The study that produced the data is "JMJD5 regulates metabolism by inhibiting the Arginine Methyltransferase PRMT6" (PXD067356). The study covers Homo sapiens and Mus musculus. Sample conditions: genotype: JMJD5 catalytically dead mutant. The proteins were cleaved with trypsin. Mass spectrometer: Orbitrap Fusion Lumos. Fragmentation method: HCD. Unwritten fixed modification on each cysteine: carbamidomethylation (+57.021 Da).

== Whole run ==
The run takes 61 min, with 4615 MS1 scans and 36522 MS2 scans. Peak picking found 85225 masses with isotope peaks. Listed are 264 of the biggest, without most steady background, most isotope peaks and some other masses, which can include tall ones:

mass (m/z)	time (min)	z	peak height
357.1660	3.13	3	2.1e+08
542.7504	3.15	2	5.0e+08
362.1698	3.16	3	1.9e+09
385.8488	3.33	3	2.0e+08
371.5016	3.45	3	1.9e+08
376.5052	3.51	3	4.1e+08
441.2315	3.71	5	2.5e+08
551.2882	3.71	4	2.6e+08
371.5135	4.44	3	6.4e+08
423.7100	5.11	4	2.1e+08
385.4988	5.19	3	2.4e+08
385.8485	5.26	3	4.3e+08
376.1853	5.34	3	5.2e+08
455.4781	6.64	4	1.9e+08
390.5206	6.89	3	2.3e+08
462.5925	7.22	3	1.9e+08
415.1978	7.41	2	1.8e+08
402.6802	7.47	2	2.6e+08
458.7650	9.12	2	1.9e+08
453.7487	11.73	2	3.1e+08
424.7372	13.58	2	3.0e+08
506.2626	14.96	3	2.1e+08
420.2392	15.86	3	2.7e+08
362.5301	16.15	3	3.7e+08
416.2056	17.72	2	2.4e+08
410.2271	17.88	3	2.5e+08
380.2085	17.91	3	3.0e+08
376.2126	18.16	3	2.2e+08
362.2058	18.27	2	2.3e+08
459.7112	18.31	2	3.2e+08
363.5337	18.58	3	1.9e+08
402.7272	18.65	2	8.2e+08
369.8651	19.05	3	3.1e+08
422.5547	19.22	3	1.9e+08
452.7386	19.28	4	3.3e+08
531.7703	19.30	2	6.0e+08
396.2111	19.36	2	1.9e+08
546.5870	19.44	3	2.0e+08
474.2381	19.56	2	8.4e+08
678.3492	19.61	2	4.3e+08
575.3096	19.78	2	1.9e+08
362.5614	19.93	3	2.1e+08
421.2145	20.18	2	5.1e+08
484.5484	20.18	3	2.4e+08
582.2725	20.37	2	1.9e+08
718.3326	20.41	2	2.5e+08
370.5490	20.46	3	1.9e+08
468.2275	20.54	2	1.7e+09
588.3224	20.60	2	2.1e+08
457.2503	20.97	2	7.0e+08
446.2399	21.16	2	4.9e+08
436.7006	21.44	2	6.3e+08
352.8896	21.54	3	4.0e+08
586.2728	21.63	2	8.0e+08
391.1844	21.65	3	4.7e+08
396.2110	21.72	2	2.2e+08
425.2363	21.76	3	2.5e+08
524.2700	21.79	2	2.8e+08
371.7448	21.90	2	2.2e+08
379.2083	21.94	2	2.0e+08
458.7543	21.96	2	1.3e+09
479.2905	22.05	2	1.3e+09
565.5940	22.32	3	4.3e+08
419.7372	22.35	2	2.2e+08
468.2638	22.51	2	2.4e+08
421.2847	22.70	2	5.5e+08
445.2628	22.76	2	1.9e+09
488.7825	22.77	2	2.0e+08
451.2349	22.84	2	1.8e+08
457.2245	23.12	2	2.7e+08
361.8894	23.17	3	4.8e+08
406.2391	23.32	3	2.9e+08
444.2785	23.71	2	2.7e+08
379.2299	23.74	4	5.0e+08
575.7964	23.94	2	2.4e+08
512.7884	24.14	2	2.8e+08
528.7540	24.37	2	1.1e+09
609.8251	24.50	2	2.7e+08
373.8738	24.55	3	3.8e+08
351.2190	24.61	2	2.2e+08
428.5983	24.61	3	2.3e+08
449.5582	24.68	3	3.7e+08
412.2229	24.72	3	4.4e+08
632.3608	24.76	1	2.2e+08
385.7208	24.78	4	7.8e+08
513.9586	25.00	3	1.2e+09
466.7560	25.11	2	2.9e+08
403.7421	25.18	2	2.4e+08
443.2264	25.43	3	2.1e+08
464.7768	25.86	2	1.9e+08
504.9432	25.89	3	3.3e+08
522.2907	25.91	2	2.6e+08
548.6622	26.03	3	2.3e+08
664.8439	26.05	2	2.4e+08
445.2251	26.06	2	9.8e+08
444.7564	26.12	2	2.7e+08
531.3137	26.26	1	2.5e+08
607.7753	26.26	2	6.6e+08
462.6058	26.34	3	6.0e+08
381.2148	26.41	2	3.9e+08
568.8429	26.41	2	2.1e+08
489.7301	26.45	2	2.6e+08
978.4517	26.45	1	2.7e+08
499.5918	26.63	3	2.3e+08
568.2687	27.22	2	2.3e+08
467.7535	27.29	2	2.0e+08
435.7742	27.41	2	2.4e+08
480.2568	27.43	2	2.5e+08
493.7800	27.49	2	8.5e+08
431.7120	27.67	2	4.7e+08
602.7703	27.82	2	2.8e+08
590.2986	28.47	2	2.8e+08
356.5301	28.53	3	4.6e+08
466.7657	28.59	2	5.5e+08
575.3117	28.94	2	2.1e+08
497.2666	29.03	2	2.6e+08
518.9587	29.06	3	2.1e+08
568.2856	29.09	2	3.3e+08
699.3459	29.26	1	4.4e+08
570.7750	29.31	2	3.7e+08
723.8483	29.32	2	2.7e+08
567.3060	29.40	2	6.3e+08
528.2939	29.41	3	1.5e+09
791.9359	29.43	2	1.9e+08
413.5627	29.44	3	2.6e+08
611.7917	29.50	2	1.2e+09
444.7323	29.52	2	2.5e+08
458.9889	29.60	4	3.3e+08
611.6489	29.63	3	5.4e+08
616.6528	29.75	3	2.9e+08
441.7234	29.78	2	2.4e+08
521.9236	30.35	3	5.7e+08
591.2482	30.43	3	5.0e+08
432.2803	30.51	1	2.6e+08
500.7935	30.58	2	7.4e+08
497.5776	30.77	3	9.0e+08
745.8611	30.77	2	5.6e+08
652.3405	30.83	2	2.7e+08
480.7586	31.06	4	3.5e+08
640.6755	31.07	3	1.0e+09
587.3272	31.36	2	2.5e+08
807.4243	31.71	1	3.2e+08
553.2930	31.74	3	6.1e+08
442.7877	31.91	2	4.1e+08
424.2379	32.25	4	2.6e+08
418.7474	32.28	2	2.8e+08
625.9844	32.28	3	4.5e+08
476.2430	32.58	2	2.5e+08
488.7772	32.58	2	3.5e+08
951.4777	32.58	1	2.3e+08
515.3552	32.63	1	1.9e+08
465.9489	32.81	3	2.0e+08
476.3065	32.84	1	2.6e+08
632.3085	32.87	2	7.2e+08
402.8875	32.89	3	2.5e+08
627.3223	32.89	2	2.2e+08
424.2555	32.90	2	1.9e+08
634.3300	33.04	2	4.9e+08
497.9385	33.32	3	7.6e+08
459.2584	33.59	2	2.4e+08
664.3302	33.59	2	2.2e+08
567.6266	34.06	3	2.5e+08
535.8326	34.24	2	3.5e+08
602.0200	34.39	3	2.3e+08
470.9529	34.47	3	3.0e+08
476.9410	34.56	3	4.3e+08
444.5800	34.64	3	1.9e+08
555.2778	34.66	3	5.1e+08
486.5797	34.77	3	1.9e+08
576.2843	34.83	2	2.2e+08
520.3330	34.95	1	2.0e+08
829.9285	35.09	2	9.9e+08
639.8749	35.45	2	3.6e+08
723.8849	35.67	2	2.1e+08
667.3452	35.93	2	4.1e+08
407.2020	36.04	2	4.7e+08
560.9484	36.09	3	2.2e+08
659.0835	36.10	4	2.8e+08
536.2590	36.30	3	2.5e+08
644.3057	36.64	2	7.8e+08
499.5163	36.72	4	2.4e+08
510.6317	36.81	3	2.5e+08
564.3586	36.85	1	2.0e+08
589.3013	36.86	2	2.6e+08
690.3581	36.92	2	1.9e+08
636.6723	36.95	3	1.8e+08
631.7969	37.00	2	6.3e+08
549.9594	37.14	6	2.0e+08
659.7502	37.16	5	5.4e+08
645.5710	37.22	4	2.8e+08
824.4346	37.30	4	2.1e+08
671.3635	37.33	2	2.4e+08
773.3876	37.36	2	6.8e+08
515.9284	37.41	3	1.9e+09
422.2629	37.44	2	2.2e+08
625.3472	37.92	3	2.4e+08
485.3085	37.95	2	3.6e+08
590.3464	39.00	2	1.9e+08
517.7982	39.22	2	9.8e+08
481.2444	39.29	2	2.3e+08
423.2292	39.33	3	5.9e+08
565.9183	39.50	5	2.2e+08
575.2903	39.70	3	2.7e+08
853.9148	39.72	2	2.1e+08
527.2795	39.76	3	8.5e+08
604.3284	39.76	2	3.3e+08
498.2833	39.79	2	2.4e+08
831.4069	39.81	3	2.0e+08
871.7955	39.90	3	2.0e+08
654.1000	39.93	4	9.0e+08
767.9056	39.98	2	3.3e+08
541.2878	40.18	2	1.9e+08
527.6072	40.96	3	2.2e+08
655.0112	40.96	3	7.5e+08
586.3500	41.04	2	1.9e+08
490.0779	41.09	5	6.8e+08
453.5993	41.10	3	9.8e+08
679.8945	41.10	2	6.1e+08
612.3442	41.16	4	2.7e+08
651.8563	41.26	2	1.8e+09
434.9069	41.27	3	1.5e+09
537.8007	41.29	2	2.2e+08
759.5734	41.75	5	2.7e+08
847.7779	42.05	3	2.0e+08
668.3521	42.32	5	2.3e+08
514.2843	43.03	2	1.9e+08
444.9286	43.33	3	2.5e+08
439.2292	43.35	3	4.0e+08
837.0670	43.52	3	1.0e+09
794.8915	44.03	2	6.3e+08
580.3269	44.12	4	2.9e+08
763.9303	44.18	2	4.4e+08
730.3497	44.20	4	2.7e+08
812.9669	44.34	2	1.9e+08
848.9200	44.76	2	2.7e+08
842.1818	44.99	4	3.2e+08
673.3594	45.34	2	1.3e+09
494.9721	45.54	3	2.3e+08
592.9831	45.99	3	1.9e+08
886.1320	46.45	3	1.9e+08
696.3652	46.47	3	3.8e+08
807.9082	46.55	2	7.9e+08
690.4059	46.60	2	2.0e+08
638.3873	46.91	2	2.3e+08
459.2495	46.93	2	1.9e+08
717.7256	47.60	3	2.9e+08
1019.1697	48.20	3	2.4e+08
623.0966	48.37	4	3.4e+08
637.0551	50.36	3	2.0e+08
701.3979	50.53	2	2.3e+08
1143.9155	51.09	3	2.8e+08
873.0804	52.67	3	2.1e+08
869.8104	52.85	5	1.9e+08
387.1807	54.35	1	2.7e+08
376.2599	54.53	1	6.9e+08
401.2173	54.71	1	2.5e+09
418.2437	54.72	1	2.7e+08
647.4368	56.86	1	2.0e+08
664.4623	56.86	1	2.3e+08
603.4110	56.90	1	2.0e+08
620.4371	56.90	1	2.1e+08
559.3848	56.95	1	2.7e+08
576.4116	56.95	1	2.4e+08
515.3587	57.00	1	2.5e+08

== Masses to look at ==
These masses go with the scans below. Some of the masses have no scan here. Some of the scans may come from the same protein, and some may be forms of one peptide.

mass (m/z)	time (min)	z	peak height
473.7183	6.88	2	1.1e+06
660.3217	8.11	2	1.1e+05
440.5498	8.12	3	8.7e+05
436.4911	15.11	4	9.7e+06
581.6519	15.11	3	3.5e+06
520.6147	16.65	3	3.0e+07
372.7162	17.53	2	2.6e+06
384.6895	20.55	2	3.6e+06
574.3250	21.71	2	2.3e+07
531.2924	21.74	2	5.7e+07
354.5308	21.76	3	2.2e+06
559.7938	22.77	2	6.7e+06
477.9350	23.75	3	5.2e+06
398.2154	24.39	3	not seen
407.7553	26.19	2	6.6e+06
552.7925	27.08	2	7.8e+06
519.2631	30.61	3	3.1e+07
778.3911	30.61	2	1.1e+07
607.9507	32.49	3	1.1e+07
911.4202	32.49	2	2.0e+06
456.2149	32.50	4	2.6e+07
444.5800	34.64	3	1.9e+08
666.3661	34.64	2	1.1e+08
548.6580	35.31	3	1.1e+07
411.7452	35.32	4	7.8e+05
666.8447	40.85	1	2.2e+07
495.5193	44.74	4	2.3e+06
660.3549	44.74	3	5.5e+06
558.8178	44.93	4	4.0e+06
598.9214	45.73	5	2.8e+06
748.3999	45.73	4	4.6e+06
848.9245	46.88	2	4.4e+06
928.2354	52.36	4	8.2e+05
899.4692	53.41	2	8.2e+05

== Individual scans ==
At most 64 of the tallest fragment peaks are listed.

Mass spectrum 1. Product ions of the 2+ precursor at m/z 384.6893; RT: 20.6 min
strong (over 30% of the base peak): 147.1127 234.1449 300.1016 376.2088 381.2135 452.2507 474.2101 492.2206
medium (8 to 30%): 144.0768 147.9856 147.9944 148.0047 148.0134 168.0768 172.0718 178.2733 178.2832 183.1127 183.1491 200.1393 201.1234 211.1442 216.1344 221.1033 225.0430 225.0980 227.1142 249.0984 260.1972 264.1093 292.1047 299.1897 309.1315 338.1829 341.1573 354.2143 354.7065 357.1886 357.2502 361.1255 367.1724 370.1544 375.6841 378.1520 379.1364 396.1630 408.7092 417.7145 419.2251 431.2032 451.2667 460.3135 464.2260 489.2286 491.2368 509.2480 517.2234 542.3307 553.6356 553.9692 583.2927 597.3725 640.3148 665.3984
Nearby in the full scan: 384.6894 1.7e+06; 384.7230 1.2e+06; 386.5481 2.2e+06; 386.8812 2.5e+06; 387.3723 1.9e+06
First choice: QGMAFSK [99%]
From: Small ribosomal subunit protein uS9m (MRPS9, P82933)
Ion assignments:
y1	147.1127
b2-H2O	168.0768
y2-H2O	216.1344
y2	234.1449
b3-NH3	300.1016
b4-H2O	370.1544
precursor-H2O²⁺	375.6841
y3	381.2135
y4	452.2507
b5-H2O	517.2234
y5	583.2927
y6	640.3148

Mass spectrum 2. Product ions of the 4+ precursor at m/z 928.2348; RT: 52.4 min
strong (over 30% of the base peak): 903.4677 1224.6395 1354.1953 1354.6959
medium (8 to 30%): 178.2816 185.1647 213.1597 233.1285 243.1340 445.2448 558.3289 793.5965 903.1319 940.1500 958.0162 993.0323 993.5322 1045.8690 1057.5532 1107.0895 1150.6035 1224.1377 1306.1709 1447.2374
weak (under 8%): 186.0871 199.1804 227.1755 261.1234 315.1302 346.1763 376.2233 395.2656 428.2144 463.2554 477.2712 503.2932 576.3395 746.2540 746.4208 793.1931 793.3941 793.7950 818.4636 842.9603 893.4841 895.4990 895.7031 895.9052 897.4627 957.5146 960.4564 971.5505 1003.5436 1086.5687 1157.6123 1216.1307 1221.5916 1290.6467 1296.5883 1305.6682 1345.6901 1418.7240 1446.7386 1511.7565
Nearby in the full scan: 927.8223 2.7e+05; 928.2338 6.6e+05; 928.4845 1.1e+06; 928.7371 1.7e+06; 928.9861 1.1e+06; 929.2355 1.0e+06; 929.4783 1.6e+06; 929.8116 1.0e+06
First choice: LVYSILEGQPYFSVEAQTGIIRTALPNMDREAK [99%]
From: Cadherin-11 (CDH11, P55287)
Ion assignments:
a2	185.1647
internal GQ	186.0871
internal IL-CO	199.1804
b2	213.1597
internal IL	227.1755
internal PY-CO	233.1285
internal LE	243.1340
internal PY	261.1234
internal EGQ	315.1302
b3	376.2233
internal LEGQ	428.2144
b4-H2O	445.2448
b4	463.2554
internal YSIL	477.2712
y4	503.2932
b5-H2O	558.3289
b5	576.3395
b7	818.4636
y15²⁺	842.9603
y16²⁺	893.4841
y24³⁺	903.1319
y24³⁺ iso1	903.4677
y17²⁺	957.5146
y17²⁺ iso1	958.0162
y8	960.4564
y18²⁺	993.0323
y18²⁺ iso1	993.5322
b9	1003.5436
y19²⁺	1057.5532
y20²⁺	1107.0895
y21²⁺	1150.6035
y22²⁺	1224.1377
b22-NH3²⁺	1224.6395
y23²⁺	1305.6682
y23²⁺ iso1	1306.1709
y24-NH3²⁺	1345.6901
y24²⁺	1354.1953
y24²⁺ iso1	1354.6959
y26²⁺	1446.7386
y26²⁺ iso1	1447.2374

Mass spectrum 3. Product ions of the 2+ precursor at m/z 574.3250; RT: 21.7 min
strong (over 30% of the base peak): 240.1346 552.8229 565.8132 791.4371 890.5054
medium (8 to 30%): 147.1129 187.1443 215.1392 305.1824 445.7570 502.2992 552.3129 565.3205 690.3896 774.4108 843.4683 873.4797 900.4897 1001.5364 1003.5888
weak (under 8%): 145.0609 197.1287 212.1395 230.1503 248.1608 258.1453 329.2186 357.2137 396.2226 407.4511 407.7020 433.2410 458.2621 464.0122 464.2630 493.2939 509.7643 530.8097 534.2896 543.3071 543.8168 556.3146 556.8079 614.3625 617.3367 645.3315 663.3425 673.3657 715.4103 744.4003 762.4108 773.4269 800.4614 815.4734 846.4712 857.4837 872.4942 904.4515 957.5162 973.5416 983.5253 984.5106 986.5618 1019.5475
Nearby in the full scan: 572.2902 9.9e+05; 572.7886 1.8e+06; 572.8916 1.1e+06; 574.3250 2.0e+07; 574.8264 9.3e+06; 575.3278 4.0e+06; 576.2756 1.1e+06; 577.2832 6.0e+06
First choice: [Carbamyl]-TLVTRTQGTK [90%]
From: Small ribosomal subunit protein eS1 (RPS3A, P61247)
Ion assignments:
b1	145.0609
y1	147.1129
a2	230.1503
b2-H2O	240.1346
y2	248.1608
b2	258.1453
y3	305.1824
a3	329.2186
b3	357.2137
y7²⁺	396.2226
y4	433.2410
y8²⁺	445.7570
b4	458.2621
y9-H2O²⁺	493.2939
y9²⁺	502.2992
y5	534.2896
precursor-H2O²⁺	565.3205
precursor-NH3²⁺	565.8132
b5	614.3625
y6-NH3	673.3657
y6	690.3896
b6	715.4103
y7-H2O	773.4269
y7-NH3	774.4108
y7	791.4371
a7	815.4734
b7	843.4683
y8-H2O	872.4942
y8-NH3	873.4797
y8	890.5054
b8	900.4897
a9	973.5416
b9-H2O	983.5253
b9-NH3	984.5106
y9-NH3	986.5618
b9	1001.5364
y9	1003.5888

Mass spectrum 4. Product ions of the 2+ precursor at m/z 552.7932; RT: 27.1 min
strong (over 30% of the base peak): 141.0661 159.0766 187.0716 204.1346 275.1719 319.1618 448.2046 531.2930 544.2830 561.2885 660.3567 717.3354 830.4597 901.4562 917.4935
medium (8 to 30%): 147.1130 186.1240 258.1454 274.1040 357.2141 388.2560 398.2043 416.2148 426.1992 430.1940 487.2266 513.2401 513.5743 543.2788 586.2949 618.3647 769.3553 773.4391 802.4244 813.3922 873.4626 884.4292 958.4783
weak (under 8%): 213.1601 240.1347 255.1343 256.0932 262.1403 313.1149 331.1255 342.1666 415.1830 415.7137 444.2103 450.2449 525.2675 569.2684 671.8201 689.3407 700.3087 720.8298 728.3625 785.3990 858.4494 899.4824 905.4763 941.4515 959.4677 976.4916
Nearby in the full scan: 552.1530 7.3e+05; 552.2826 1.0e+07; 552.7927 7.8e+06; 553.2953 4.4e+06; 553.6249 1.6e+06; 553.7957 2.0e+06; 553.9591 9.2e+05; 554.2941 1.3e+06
First choice: [Carbamyl]-RATDVMIAGK [85%]; none of these [15%]
From: Adenosylhomocysteinase (AHCY, P23526)
Ion assignments:
y1	147.1130
y2-H2O	186.1240
y2	204.1346
y3-NH3	258.1454
y3	275.1719
y4	388.2560
b7²⁺	415.7137
b4	487.2266
precursor-NH3²⁺	544.2830
b5-NH3	569.2684
b5	586.2949
y6	618.3647
a6	689.3407
b6-NH3	700.3087
b6	717.3354
b7-NH3	813.3922
a8	873.4626
b8-NH3	884.4292
b8	901.4562
y9	905.4763
b9-NH3	941.4515
b9	958.4783

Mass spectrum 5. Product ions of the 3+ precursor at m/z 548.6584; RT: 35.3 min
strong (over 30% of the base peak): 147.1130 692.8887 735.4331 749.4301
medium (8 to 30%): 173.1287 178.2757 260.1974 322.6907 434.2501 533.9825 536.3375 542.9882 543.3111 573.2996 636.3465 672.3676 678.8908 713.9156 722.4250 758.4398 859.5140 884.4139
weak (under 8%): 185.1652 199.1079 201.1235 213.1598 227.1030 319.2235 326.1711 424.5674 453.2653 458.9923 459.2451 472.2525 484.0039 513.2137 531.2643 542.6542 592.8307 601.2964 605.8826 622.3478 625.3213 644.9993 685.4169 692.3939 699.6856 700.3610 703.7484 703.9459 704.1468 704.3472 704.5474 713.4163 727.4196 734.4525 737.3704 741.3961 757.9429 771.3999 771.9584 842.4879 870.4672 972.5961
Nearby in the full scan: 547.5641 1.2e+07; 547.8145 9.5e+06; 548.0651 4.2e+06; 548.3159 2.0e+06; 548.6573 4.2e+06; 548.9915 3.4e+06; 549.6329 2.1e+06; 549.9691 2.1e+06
First choice: TVTRDVIGSRWLIK [99%]
From: Small ribosomal subunit protein uS9m (MRPS9, P82933)
Ion assignments:
y1	147.1130
a2	173.1287
internal VI-CO	185.1652
b2	201.1235
internal VI	213.1598
y2	260.1974
internal VTRD	472.2525
y9²⁺	536.3375
precursor-H2O³⁺	542.6542
precursor-NH3³⁺	542.9882
b10²⁺	543.3111
b5	573.2996
b11²⁺	636.3465
b6	672.3676
b12²⁺	692.8887
y12-H2O²⁺	713.4163
y12-NH3²⁺	713.9156
y12²⁺	722.4250
b13²⁺	749.4301
y13²⁺	771.9584
y7	859.5140
y8	972.5961

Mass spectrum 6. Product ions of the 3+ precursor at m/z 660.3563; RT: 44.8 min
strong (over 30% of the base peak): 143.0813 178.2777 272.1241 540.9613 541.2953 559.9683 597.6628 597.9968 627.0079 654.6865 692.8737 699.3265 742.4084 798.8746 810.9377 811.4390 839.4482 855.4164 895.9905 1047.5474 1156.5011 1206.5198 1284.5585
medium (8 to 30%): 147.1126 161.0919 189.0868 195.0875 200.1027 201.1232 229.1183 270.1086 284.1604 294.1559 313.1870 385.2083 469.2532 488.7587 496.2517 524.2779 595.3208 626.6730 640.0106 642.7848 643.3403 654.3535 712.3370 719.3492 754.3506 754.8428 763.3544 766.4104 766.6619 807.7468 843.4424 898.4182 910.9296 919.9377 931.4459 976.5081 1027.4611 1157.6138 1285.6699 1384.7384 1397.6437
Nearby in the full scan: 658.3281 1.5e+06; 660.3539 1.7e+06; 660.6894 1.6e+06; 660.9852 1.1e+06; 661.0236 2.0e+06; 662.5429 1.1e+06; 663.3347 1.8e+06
First choice: TSIGHVVQLLYRASCFK [99%]
From: Roquin-2 (RC3H2, Q9HBD1) (or a close relative)
Ion assignments:
y1	147.1126
a2	161.0919
b2	189.0868
b3-H2O	284.1604
internal GHV	294.1559
b5	496.2517
y14³⁺	559.9683
b6	595.3208
y15³⁺	597.6628
y15³⁺ iso1	597.9968
y16³⁺	626.6730
y16³⁺ iso1	627.0079
y10²⁺	643.3403
precursor-H2O³⁺	654.3535
precursor-NH3³⁺	654.6865
y11²⁺	692.8737
y12²⁺	742.4084
y13²⁺	810.9377
y13²⁺ iso1	811.4390
y14²⁺	839.4482
b15²⁺	843.4424
y15²⁺	895.9905
y7	931.4459
y9	1157.6138
y10	1285.6699
y11	1384.7384

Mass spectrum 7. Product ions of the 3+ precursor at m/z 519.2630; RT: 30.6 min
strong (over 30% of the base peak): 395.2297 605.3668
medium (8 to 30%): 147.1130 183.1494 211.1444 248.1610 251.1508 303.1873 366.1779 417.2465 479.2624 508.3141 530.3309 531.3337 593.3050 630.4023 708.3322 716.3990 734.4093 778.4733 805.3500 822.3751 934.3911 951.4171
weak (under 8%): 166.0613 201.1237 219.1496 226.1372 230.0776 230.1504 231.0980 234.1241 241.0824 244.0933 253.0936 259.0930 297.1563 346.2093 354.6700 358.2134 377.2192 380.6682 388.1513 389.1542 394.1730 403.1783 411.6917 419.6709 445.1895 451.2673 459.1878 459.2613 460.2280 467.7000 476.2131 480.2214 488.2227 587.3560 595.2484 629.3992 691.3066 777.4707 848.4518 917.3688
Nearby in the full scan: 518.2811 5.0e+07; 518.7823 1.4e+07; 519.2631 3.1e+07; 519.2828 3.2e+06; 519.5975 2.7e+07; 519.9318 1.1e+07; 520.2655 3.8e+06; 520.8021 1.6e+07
First choice: IHDINDNEPIFTK [99%]
From: Cadherin-6 (CDH6, P55285)
Ion assignments:
y1	147.1130
internal PI-CO	183.1494
internal PI	211.1444
internal ND	230.0776
y2-H2O	230.1504
internal NE	244.0933
y2	248.1610
b2	251.1508
internal HD	253.0936
b5²⁺	297.1563
y5²⁺	303.1873
b6²⁺	354.6700
internal PIF	358.2134
b3	366.1779
y3-H2O	377.2192
y3	395.2297
b7-NH3²⁺	403.1783
b7²⁺	411.6917
a4	451.2673
internal PIFT	459.2613
b8-NH3²⁺	467.7000
b8²⁺	476.2131
b4	479.2624
internal HDIN	480.2214
y4	508.3141
y5-H2O	587.3560
b5	593.3050
y5	605.3668
b6-NH3	691.3066
b6	708.3322
y6-H2O	716.3990
y6	734.4093
b7-NH3	805.3500
b7	822.3751
y7	848.4518
b8-NH3	934.3911
b8	951.4171
Looks chimeric with: EEFVLAAQK/2 at m/z 517.78, with b2 259.0930, y3 346.2093, y4 417.2465, y5 530.3309, y6 629.3992

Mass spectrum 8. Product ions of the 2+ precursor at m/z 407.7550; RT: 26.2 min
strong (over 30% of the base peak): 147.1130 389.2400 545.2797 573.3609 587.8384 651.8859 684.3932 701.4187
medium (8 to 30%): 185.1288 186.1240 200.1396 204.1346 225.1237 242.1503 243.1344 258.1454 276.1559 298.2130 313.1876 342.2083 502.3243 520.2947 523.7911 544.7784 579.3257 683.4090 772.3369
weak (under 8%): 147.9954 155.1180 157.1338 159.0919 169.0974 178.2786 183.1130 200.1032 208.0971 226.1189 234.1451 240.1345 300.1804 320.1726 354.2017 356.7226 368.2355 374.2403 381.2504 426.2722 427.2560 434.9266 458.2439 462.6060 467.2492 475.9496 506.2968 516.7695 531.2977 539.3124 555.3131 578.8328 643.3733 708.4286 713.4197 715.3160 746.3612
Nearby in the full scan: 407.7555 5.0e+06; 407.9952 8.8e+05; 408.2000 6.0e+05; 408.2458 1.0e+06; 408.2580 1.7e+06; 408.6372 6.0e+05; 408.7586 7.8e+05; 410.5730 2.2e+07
First choice: IQAILEK [90%]; LQALLEK [5%]
These differ only by I and L, which have the same mass.
From: BAG family molecular chaperone regulator 4 (BAG4, O95429) (or a close relative)
Ion assignments, assuming the first:
y1	147.1130
internal AI-CO	157.1338
internal AI	185.1288
internal QA	200.1032
b2-NH3	225.1237
b2	242.1503
internal LE	243.1344
y2-H2O	258.1454
y2	276.1559
internal AIL	298.2130
b3	313.1876
y6-H2O²⁺	342.2083
y3	389.2400
b4	426.2722
internal AILE	427.2560
y4	502.3243
y5	573.3609
y6-H2O	683.4090
y6-NH3	684.3932
y6	701.4187

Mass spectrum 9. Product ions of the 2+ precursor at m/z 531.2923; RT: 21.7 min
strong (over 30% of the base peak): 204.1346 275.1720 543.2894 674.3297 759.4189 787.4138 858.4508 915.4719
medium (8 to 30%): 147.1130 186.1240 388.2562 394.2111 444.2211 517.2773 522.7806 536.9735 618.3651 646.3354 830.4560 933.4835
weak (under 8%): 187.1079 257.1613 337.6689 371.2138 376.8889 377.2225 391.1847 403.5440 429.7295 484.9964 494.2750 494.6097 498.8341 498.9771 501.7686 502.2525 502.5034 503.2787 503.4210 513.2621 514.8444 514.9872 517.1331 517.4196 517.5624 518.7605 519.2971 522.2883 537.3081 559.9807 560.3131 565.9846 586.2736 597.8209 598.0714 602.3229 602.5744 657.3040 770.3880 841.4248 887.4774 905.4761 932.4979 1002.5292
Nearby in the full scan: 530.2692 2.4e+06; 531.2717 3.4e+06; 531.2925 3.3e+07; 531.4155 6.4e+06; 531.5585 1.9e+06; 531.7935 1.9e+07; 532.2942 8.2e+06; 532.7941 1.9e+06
Compared with scan 4, this peptide measures about 43.00 Da lighter. The peaks in common include scan 4's y1, y2, y3, y4, y6 and y9. Moved by the same mass, divided by the ion's charge: scan 4's b4 to 444.2211, b5 to 543.2894, b6 to 674.3297, b7²⁺ to 394.2111, b8 to 858.4508.
First choice: RATDVMIAGK [99%]
From: Adenosylhomocysteinase (AHCY, P23526)
Ion assignments:
y1	147.1130
y2-H2O	186.1240
y2-NH3	187.1079
y2	204.1346
y3-H2O	257.1613
y3	275.1720
b6²⁺	337.6689
y4	388.2562
b7²⁺	394.2111
b8²⁺	429.7295
b4	444.2211
y5	519.2971
precursor-H2O²⁺	522.2883
precursor-NH3²⁺	522.7806
b5	543.2894
y6	618.3651
a6	646.3354
b6-NH3	657.3040
b6	674.3297
a7	759.4189
b7-NH3	770.3880
b7	787.4138
a8	830.4560
b8-NH3	841.4248
b8	858.4508
a9	887.4774
y9	905.4761
b9	915.4719

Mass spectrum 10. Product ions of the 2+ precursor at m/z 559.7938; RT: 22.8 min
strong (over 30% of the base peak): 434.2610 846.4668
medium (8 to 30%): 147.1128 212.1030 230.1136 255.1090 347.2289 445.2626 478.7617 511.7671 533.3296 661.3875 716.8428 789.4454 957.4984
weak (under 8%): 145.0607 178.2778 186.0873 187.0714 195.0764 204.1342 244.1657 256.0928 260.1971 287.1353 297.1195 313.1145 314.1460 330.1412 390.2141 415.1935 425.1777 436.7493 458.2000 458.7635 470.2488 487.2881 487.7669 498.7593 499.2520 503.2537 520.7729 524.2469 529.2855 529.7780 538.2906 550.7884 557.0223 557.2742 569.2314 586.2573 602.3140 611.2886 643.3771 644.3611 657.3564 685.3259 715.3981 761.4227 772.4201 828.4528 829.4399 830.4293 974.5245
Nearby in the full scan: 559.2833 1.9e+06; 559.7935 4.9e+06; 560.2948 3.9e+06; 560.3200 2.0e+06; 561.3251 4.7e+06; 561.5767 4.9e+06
First choice: [Carbamyl]-TQGQQVSSLK [80%]; none of these [20%]
From: Enhancer of mRNA-decapping protein 3 (EDC3, Q96F86), if the peptide is right
Ion assignments:
b1	145.0607
y1	147.1128
internal QG	186.0873
b2-H2O	255.1090
b2-NH3	256.0928
y2	260.1971
b3-NH3	313.1145
internal QGQ	314.1460
b3	330.1412
y3	347.2289
y4	434.2610
b4	458.2000
y9-H2O²⁺	478.7617
y9²⁺	487.7669
y5	533.3296
precursor-H2O²⁺	550.7884
b5-NH3	569.2314
b5	586.2573
y6-H2O	643.3771
y6-NH3	644.3611
y6	661.3875
b6	685.3259
y7-NH3	772.4201
y7	789.4454
y8-H2O	828.4528
y8-NH3	829.4399
y8	846.4668
y9-NH3	957.4984
y9	974.5245

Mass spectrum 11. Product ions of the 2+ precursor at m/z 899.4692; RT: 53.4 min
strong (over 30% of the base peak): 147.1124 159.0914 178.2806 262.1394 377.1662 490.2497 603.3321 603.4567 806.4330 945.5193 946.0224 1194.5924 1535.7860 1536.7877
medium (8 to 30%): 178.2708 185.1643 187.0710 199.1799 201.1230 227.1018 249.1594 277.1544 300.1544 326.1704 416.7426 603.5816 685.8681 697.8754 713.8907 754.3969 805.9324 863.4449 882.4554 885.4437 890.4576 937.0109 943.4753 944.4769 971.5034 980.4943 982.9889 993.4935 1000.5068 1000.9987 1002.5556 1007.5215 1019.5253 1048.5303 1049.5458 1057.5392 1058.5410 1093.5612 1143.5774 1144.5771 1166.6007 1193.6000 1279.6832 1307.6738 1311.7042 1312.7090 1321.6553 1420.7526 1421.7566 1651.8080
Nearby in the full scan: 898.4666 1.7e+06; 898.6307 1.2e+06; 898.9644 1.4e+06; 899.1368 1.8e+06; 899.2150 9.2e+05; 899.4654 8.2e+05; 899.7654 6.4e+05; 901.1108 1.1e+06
First choice: YILSGEGAGTIFVIDDK [90%]
From: Cadherin-11 (CDH11, P55287)
Ion assignments:
y1	147.1124
a2	249.1594
y2	262.1394
b2	277.1544
y3	377.1662
y4	490.2497
precursor-H2O²⁺	890.4576
y13	1321.6553
b14	1421.7566
b15	1536.7877
b16	1651.8080

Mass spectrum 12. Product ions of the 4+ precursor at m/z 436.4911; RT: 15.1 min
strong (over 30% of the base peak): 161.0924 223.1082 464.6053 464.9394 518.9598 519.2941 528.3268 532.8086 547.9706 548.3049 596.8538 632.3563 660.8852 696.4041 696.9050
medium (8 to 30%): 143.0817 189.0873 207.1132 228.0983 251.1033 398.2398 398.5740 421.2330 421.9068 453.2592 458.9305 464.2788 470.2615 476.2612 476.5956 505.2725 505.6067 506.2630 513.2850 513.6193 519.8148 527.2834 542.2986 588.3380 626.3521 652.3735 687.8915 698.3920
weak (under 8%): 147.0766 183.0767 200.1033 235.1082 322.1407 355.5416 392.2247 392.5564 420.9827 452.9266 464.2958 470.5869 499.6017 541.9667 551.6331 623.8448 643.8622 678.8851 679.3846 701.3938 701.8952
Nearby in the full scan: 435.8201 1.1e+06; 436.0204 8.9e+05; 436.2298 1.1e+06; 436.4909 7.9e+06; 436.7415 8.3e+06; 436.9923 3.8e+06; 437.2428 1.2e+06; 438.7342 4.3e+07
First choice: TSYAQHQQVRQIRK [99%]
From: Small ribosomal subunit protein eS1 (RPS3A, P61247)
Ion assignments:
a2	161.0924
b2	189.0873
internal AQ	200.1033
internal YA-CO	207.1132
internal SY-CO	223.1082
internal YA	235.1082
internal SY	251.1033
internal SYA	322.1407
y9³⁺	398.2398
y9³⁺ iso1	398.5740
y7²⁺	464.2958
y11³⁺	464.6053
y11³⁺ iso1	464.9394
y12³⁺	518.9598
y12³⁺ iso1	519.2941
y8-NH3²⁺	519.8148
y8²⁺	528.3268
y13³⁺	547.9706
y13³⁺ iso1	548.3049
y9-NH3²⁺	588.3380
y9²⁺	596.8538
y10-NH3²⁺	652.3735
y10²⁺	660.8852
y11-NH3²⁺	687.8915
y11²⁺	696.4041
y11²⁺ iso1	696.9050

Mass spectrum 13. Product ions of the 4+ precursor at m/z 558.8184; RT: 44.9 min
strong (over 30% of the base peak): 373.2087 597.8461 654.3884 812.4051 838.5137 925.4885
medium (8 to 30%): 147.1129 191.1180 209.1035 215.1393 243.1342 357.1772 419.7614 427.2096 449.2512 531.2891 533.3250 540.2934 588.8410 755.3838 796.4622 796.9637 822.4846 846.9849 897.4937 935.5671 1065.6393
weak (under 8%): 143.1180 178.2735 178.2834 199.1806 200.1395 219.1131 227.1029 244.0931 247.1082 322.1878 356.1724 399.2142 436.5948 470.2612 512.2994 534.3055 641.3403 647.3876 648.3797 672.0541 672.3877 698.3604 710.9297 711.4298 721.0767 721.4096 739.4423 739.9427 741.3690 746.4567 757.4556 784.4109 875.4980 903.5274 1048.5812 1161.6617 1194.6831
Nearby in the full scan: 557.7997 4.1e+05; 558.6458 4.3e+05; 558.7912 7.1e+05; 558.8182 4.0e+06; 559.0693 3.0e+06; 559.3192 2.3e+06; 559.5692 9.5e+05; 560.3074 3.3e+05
First choice: AFAHITGGGLLENIPRVLPEK [99%]
From: Trifunctional purine biosynthetic protein adenosine-3 (GART, P22102)
Ion assignments:
y1	147.1129
a2	191.1180
internal AH	209.1035
internal IT	215.1393
b2	219.1131
internal PE	227.1029
internal LE	243.1342
internal EN	244.0931
internal AHI	322.1878
internal FAH	356.1724
internal LEN	357.1772
y3	373.2087
a4	399.2142
y7²⁺	419.7614
b4	427.2096
y11³⁺	436.5948
internal LLEN	470.2612
y14³⁺	512.2994
y9²⁺	533.3250
b5	540.2934
y10-H2O²⁺	588.8410
y10²⁺	597.8461
b6	641.3403
y18³⁺	648.3797
y11²⁺	654.3884
y19³⁺	672.0541
y19³⁺ iso1	672.3877
b7	698.3604
y12²⁺	710.9297
y12²⁺ iso1	711.4298
y20³⁺	721.0767
y20³⁺ iso1	721.4096
y13²⁺	739.4423
y13²⁺ iso1	739.9427
b8	755.3838
a9	784.4109
y15²⁺	796.4622
y15²⁺ iso1	796.9637
b9	812.4051
y7	838.5137
y16²⁺	846.9849
a10	897.4937
y17²⁺	903.5274
b10	925.4885
y9	1065.6393
y10	1194.6831

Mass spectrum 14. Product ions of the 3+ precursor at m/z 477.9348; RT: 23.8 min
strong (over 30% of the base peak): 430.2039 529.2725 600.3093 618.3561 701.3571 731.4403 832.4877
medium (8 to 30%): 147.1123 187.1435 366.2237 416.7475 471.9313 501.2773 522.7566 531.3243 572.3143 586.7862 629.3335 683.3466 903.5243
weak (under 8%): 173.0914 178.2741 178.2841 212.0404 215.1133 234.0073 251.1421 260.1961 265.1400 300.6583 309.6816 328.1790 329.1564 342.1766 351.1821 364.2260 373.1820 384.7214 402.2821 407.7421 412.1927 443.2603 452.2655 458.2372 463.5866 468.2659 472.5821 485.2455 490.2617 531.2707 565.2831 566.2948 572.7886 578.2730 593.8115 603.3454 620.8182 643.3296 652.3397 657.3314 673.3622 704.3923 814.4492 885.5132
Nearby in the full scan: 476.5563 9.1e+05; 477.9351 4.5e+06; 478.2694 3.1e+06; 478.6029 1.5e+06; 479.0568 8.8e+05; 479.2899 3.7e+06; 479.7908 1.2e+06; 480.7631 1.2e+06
First choice: RGDTVATLSERVK [99%]
From: Trifunctional purine biosynthetic protein adenosine-3 (GART, P22102)
Ion assignments:
y1	147.1123
internal AT	173.0914
b5²⁺	265.1400
b6²⁺	300.6583
y5²⁺	309.6816
b3	329.1564
b7-H2O²⁺	342.1766
b7²⁺	351.1821
y6²⁺	366.2237
internal SER	373.1820
y3	402.2821
y7-H2O²⁺	407.7421
b4-H2O	412.1927
y7²⁺	416.7475
b4	430.2039
y8-H2O²⁺	443.2603
y8²⁺	452.2655
precursor-H2O³⁺	471.9313
a5	501.2773
b5	529.2725
y4	531.3243
a6	572.3143
b11²⁺	593.8115
b6	600.3093
y5	618.3561
a7	673.3622
b7-H2O	683.3466
b7	701.3571
y6	731.4403
y7	832.4877
y8-H2O	885.5132
y8	903.5243

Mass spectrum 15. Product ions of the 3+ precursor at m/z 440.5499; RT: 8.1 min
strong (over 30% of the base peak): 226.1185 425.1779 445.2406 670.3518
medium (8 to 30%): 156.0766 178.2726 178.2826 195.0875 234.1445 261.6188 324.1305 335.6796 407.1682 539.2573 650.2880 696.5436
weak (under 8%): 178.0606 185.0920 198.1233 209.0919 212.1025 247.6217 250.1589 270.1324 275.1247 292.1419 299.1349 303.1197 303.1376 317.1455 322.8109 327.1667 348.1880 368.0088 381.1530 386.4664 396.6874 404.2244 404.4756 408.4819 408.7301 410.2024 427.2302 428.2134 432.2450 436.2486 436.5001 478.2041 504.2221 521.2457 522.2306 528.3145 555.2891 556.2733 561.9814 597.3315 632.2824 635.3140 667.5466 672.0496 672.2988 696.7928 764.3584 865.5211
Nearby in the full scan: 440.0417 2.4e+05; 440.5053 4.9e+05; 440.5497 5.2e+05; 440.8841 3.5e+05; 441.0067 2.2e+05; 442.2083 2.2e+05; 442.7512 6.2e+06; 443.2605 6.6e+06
First choice: GHETPQPQPNSK [99%]
From: Roquin-2 (RC3H2, Q9HBD1)
Ion assignments:
b2	195.0875
internal PQ-CO	198.1233
internal PN	212.1025
internal PQ	226.1185
y2	234.1445
b5²⁺	261.6188
internal PNS	299.1349
b3	324.1305
y6-NH3²⁺	327.1667
y6²⁺	335.6796
y3	348.1880
b4-H2O	407.1682
b4	425.1779
y4-H2O	427.2302
y4-NH3	428.2134
y4	445.2406
b5-H2O	504.2221
b5	522.2306
y5-H2O	555.2891
y5-NH3	556.2733
b6-H2O	632.2824
b6	650.2880
y6	670.3518

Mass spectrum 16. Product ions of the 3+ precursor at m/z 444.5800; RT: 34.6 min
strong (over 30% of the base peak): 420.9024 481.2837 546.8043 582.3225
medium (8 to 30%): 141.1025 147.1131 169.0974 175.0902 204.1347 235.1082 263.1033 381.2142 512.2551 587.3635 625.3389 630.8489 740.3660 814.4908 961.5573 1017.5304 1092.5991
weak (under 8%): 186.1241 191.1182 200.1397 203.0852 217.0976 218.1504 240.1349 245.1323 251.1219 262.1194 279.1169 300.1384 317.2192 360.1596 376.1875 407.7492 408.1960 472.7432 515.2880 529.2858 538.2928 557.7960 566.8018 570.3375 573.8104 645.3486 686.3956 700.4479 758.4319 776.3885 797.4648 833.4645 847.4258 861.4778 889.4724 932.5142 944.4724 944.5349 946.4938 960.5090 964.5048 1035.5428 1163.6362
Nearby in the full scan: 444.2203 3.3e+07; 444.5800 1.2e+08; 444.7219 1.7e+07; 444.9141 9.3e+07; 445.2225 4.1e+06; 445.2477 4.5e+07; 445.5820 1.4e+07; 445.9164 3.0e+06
First choice: APAMFNIRNIGK [99%]
From: Small ribosomal subunit protein eS1 (RPS3A, P61247)
Ion assignments:
a2	141.1025
y1	147.1131
b2	169.0974
internal AM-CO	175.0902
y2-H2O	186.1241
internal AM	203.0852
y2	204.1347
b3	240.1349
internal MF-CO	251.1219
internal FN	262.1194
internal MF	279.1169
internal PAM	300.1384
y3	317.2192
y7²⁺	407.7492
y11³⁺	420.9024
y8²⁺	481.2837
y9-NH3²⁺	538.2928
y9²⁺	546.8043
y5-NH3	570.3375
y10-NH3²⁺	573.8104
y10²⁺	582.3225
y5	587.3635
y11²⁺	630.8489
y6	700.4479
y7-NH3	797.4648
y7	814.4908
y8-NH3	944.5349
y8	961.5573
y9	1092.5991
y10	1163.6362

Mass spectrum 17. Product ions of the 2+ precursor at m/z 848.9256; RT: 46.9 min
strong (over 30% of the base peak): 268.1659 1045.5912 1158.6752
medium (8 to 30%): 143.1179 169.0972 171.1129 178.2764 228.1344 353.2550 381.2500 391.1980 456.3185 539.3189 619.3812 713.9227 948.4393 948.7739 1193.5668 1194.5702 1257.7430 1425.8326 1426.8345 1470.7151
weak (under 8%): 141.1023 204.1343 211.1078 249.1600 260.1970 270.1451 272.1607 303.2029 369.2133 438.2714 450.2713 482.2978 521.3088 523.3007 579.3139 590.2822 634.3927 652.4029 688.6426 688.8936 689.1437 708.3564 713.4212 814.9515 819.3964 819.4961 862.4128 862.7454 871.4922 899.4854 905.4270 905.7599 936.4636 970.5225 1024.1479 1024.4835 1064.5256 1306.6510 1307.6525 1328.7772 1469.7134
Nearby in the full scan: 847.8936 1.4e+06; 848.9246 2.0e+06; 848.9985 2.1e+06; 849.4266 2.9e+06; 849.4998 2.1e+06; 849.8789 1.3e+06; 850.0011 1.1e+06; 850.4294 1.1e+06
First choice: VQYLEQEVEEFVGK [99%]
From: BAG family molecular chaperone regulator 4 (BAG4, O95429)
Ion assignments:
y2	204.1343
b2-NH3	211.1078
b2	228.1344
y3	303.2029
b3	391.1980
y4	450.2713
y5	579.3139
y6	708.3564
y8	936.4636
y9	1064.5256
y10	1193.5668
y10 iso1	1194.5702
y11	1306.6510
y11 iso1	1307.6525
y12	1469.7134

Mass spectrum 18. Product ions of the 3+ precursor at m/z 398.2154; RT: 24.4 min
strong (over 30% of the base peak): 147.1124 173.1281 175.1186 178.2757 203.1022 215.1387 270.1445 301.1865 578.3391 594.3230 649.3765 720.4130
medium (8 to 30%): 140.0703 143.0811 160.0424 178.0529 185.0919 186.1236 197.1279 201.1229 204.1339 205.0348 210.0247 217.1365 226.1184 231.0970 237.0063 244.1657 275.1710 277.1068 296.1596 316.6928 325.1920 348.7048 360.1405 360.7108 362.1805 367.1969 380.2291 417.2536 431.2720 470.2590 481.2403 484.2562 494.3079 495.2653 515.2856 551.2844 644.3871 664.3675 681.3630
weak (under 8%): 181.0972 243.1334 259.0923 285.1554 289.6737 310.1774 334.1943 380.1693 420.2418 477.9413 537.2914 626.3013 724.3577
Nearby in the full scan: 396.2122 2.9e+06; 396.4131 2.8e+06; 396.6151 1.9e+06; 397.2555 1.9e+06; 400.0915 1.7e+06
First choice: TEEIAAFQRK [99%]
From: Kinesin-like protein KIF7 (KIF7, Q2M1P5)
Ion assignments:
y1	147.1124
a2	203.1022
b2	231.0970
y4²⁺	289.6737
y5²⁺	325.1920
b3	360.1405
y6²⁺	360.7108
y7²⁺	417.2536
y3	431.2720
y9-H2O²⁺	537.2914
y4	578.3391
y5	649.3765
y6	720.4130

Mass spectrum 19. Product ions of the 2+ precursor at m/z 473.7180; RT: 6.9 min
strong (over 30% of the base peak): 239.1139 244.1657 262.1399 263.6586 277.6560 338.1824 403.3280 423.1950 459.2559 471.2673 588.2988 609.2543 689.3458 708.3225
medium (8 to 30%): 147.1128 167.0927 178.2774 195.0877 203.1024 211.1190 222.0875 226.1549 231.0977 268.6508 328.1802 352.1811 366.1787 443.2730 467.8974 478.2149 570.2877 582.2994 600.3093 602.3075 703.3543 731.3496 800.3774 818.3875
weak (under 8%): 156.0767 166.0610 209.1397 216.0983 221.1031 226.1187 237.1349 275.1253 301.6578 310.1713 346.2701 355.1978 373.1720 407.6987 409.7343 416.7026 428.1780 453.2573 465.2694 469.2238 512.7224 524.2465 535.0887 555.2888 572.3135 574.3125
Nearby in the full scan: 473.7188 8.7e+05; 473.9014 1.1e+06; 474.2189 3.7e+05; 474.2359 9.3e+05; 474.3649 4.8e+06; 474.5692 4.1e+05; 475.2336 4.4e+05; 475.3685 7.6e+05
First choice: THVMSEDK [99%]
From: Roquin-2 (RC3H2, Q9HBD1)
Ion assignments:
y1	147.1128
a2	211.1190
b2-H2O	221.1031
y4-NH3²⁺	231.0977
b2	239.1139
y2	262.1399
b3	338.1824
y3-H2O	373.1720
y7²⁺	423.1950
b4	469.2238
y4	478.2149
y5	609.2543
y6	708.3225
Looks chimeric with: RKGEMETESQPK/3 at m/z 473.90, with y2 244.1657, y4 459.2559, b4 471.2673, y5 588.2988, b5 602.3075, y6 689.3458, b6 731.3496, y7 818.3875

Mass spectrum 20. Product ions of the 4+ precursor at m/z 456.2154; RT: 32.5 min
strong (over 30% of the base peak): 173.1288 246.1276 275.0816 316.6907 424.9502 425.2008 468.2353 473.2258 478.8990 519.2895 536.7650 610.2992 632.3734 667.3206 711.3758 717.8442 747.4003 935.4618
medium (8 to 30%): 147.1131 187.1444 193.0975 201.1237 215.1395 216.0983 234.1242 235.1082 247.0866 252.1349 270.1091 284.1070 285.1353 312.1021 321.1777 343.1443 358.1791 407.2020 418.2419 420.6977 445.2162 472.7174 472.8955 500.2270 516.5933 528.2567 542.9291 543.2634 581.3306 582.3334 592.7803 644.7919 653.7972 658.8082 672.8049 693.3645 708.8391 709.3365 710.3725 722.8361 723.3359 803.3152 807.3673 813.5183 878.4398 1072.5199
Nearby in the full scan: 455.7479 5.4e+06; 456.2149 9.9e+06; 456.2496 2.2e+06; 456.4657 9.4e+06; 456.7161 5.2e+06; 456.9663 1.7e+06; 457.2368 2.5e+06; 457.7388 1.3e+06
First choice: NCLTNFHGMDLTRDK [99%]
From: Small ribosomal subunit protein eS1 (RPS3A, P61247)
Ion assignments:
y1	147.1131
internal LT-CO	187.1444
internal LT	215.1395
internal TN	216.0983
a2	247.0866
b2	275.0816
internal FH	285.1353
y5²⁺	316.6907
y9³⁺	358.1791
y10³⁺	407.2020
y3	418.2419
y11³⁺	445.2162
y8²⁺	468.2353
y12³⁺	478.8990
internal TNFH	500.2270
y13³⁺	516.5933
y4	519.2895
y9-NH3²⁺	528.2567
y9²⁺	536.7650
y10²⁺	610.2992
y5	632.3734
y11-NH3²⁺	658.8082
y11²⁺	667.3206
y12-H2O²⁺	708.8391
y12-NH3²⁺	709.3365
y12²⁺	717.8442
y6	747.4003
y7	878.4398
y8	935.4618
y9	1072.5199

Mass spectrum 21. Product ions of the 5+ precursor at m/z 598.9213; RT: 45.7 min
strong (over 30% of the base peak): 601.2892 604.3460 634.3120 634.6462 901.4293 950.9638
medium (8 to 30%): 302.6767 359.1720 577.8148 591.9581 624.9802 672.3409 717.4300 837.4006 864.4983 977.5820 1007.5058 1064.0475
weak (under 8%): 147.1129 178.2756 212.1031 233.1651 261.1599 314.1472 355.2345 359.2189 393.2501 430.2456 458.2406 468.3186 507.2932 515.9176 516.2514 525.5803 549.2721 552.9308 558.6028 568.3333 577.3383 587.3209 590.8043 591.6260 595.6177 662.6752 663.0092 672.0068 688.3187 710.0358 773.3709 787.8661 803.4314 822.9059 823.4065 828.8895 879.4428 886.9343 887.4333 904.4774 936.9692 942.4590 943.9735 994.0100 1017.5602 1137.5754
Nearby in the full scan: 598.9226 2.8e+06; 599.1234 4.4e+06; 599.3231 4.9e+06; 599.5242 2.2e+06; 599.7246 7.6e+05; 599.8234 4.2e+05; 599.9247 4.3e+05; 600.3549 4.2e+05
First choice: GAQGISCGRHLANHDVQVILFLPNFVK [99%]
From: Enhancer of mRNA-decapping protein 3 (EDC3, Q96F86)
Ion assignments:
y1	147.1129
internal PN	212.1031
internal LF-CO	233.1651
internal LF	261.1599
y5²⁺	302.6767
b4	314.1472
internal PNF	359.1720
y6²⁺	359.2189
y3	393.2501
internal PNFV	458.2406
y4	507.2932
b15³⁺	525.5803
b16³⁺	558.6028
y5-NH3	587.3209
b17³⁺	601.2892
y5	604.3460
b18³⁺	634.3120
b18³⁺ iso1	634.6462
b19³⁺	672.0068
b19³⁺ iso1	672.3409
y6	717.4300
b15²⁺	787.8661
b16-NH3²⁺	828.8895
b16²⁺	837.4006
y7	864.4983
b17²⁺	901.4293
b18-NH3²⁺	942.4590
b18²⁺	950.9638
y8	977.5820
b19²⁺	1007.5058
b20²⁺	1064.0475

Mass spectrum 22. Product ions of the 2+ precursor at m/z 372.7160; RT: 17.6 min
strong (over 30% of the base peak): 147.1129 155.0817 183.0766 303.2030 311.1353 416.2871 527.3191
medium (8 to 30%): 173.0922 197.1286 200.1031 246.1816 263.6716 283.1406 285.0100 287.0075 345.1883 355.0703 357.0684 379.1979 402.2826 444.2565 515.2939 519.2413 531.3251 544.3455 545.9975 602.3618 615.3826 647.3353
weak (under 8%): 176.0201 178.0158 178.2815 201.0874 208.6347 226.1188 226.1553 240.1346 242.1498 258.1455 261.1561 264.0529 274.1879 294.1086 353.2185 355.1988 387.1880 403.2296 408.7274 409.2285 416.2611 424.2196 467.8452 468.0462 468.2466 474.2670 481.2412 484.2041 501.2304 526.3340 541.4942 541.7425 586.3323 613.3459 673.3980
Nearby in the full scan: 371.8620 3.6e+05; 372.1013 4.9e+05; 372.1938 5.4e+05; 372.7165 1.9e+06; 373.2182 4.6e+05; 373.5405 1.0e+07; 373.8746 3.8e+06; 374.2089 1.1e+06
First choice: EAQLGVK [99%]
From: WASH complex subunit 2A (WASHC2A, Q641Q2) (or a close relative)
Ion assignments:
y1	147.1129
a2	173.0922
b2-H2O	183.0766
internal AQ	200.1031
b2	201.0874
internal QL	242.1498
y2	246.1816
y3	303.2030
b3-H2O	311.1353
y4	416.2871
b4-H2O	424.2196
b5-H2O	481.2412
y5-NH3	527.3191
y5	544.3455
y6	615.3826

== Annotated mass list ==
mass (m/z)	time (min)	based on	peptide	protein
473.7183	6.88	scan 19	THVMSEDK	RC3H2
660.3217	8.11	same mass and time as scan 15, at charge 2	GHETPQPQPNSK	RC3H2
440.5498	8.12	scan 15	GHETPQPQPNSK	RC3H2
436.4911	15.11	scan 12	TSYAQHQQVRQIRK	RPS3A
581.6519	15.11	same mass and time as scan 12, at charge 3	TSYAQHQQVRQIRK	RPS3A
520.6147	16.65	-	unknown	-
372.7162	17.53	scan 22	EAQLGVK	WASHC2A (or a close relative)
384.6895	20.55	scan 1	QGMAFSK	MRPS9
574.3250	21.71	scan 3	[Carbamyl]-TLVTRTQGTK	RPS3A
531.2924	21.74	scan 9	RATDVMIAGK	AHCY
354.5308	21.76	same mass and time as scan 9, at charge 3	RATDVMIAGK	AHCY
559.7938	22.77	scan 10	[Carbamyl]-TQGQQVSSLK (uncertain)	EDC3, if the peptide is right
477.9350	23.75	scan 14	RGDTVATLSERVK	GART
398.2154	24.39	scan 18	TEEIAAFQRK	KIF7
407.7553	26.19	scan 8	IQAILEK	BAG4 (or a close relative)
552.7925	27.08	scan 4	[Carbamyl]-RATDVMIAGK	AHCY
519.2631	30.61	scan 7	IHDINDNEPIFTK	CDH6
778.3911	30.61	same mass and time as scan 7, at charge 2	IHDINDNEPIFTK	CDH6
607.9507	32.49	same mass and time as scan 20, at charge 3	NCLTNFHGMDLTRDK	RPS3A
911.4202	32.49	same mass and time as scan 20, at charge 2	NCLTNFHGMDLTRDK	RPS3A
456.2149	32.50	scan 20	NCLTNFHGMDLTRDK	RPS3A
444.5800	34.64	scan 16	APAMFNIRNIGK	RPS3A
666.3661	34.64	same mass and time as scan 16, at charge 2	APAMFNIRNIGK	RPS3A
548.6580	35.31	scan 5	TVTRDVIGSRWLIK	MRPS9
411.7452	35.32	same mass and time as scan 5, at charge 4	TVTRDVIGSRWLIK	MRPS9
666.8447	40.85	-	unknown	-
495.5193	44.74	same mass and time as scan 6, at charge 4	TSIGHVVQLLYRASCFK	RC3H2 (or a close relative)
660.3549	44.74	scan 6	TSIGHVVQLLYRASCFK	RC3H2 (or a close relative)
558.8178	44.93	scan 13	AFAHITGGGLLENIPRVLPEK	GART
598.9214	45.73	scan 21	GAQGISCGRHLANHDVQVILFLPNFVK	EDC3
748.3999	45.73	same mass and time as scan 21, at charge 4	GAQGISCGRHLANHDVQVILFLPNFVK	EDC3
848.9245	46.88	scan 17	VQYLEQEVEEFVGK	BAG4
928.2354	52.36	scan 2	LVYSILEGQPYFSVEAQTGIIRTALPNMDREAK	CDH11
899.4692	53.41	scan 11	YILSGEGAGTIFVIDDK	CDH11

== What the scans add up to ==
- Scans 1 and 5: 2 peptides of Small ribosomal subunit protein uS9m (MRPS9, P82933). These scans cover residues 189-202 and 265-271 of its 396 residues.
- Scans 2 and 11: 2 peptides of Cadherin-11 (CDH11, P55287). These scans cover residues 90-106 and 197-229 of its 796 residues.
- Scans 3, 12, 16 and 20: 4 peptides of Small ribosomal subunit protein eS1 (RPS3A, P61247). These scans cover residues 35-56, 95-109 and 153-166 of its 264 residues.
- Scans 6, 15 and 19: 3 peptides of Roquin-2 (RC3H2, Q9HBD1). These scans cover residues 237-253, 399-410 and 1169-1176 of its 1191 residues. 1 of the peptides could also come from a close relative.
- Scans 8 and 17: 2 peptides of BAG family molecular chaperone regulator 4 (BAG4, O95429). These scans cover residues 390-403 and 445-451 of its 457 residues. 1 of the peptides could also come from a close relative.
- Scans 13 and 14: 2 peptides of Trifunctional purine biosynthetic protein adenosine-3 (GART, P22102). These scans cover residues 677-697 and 965-977 of its 1010 residues.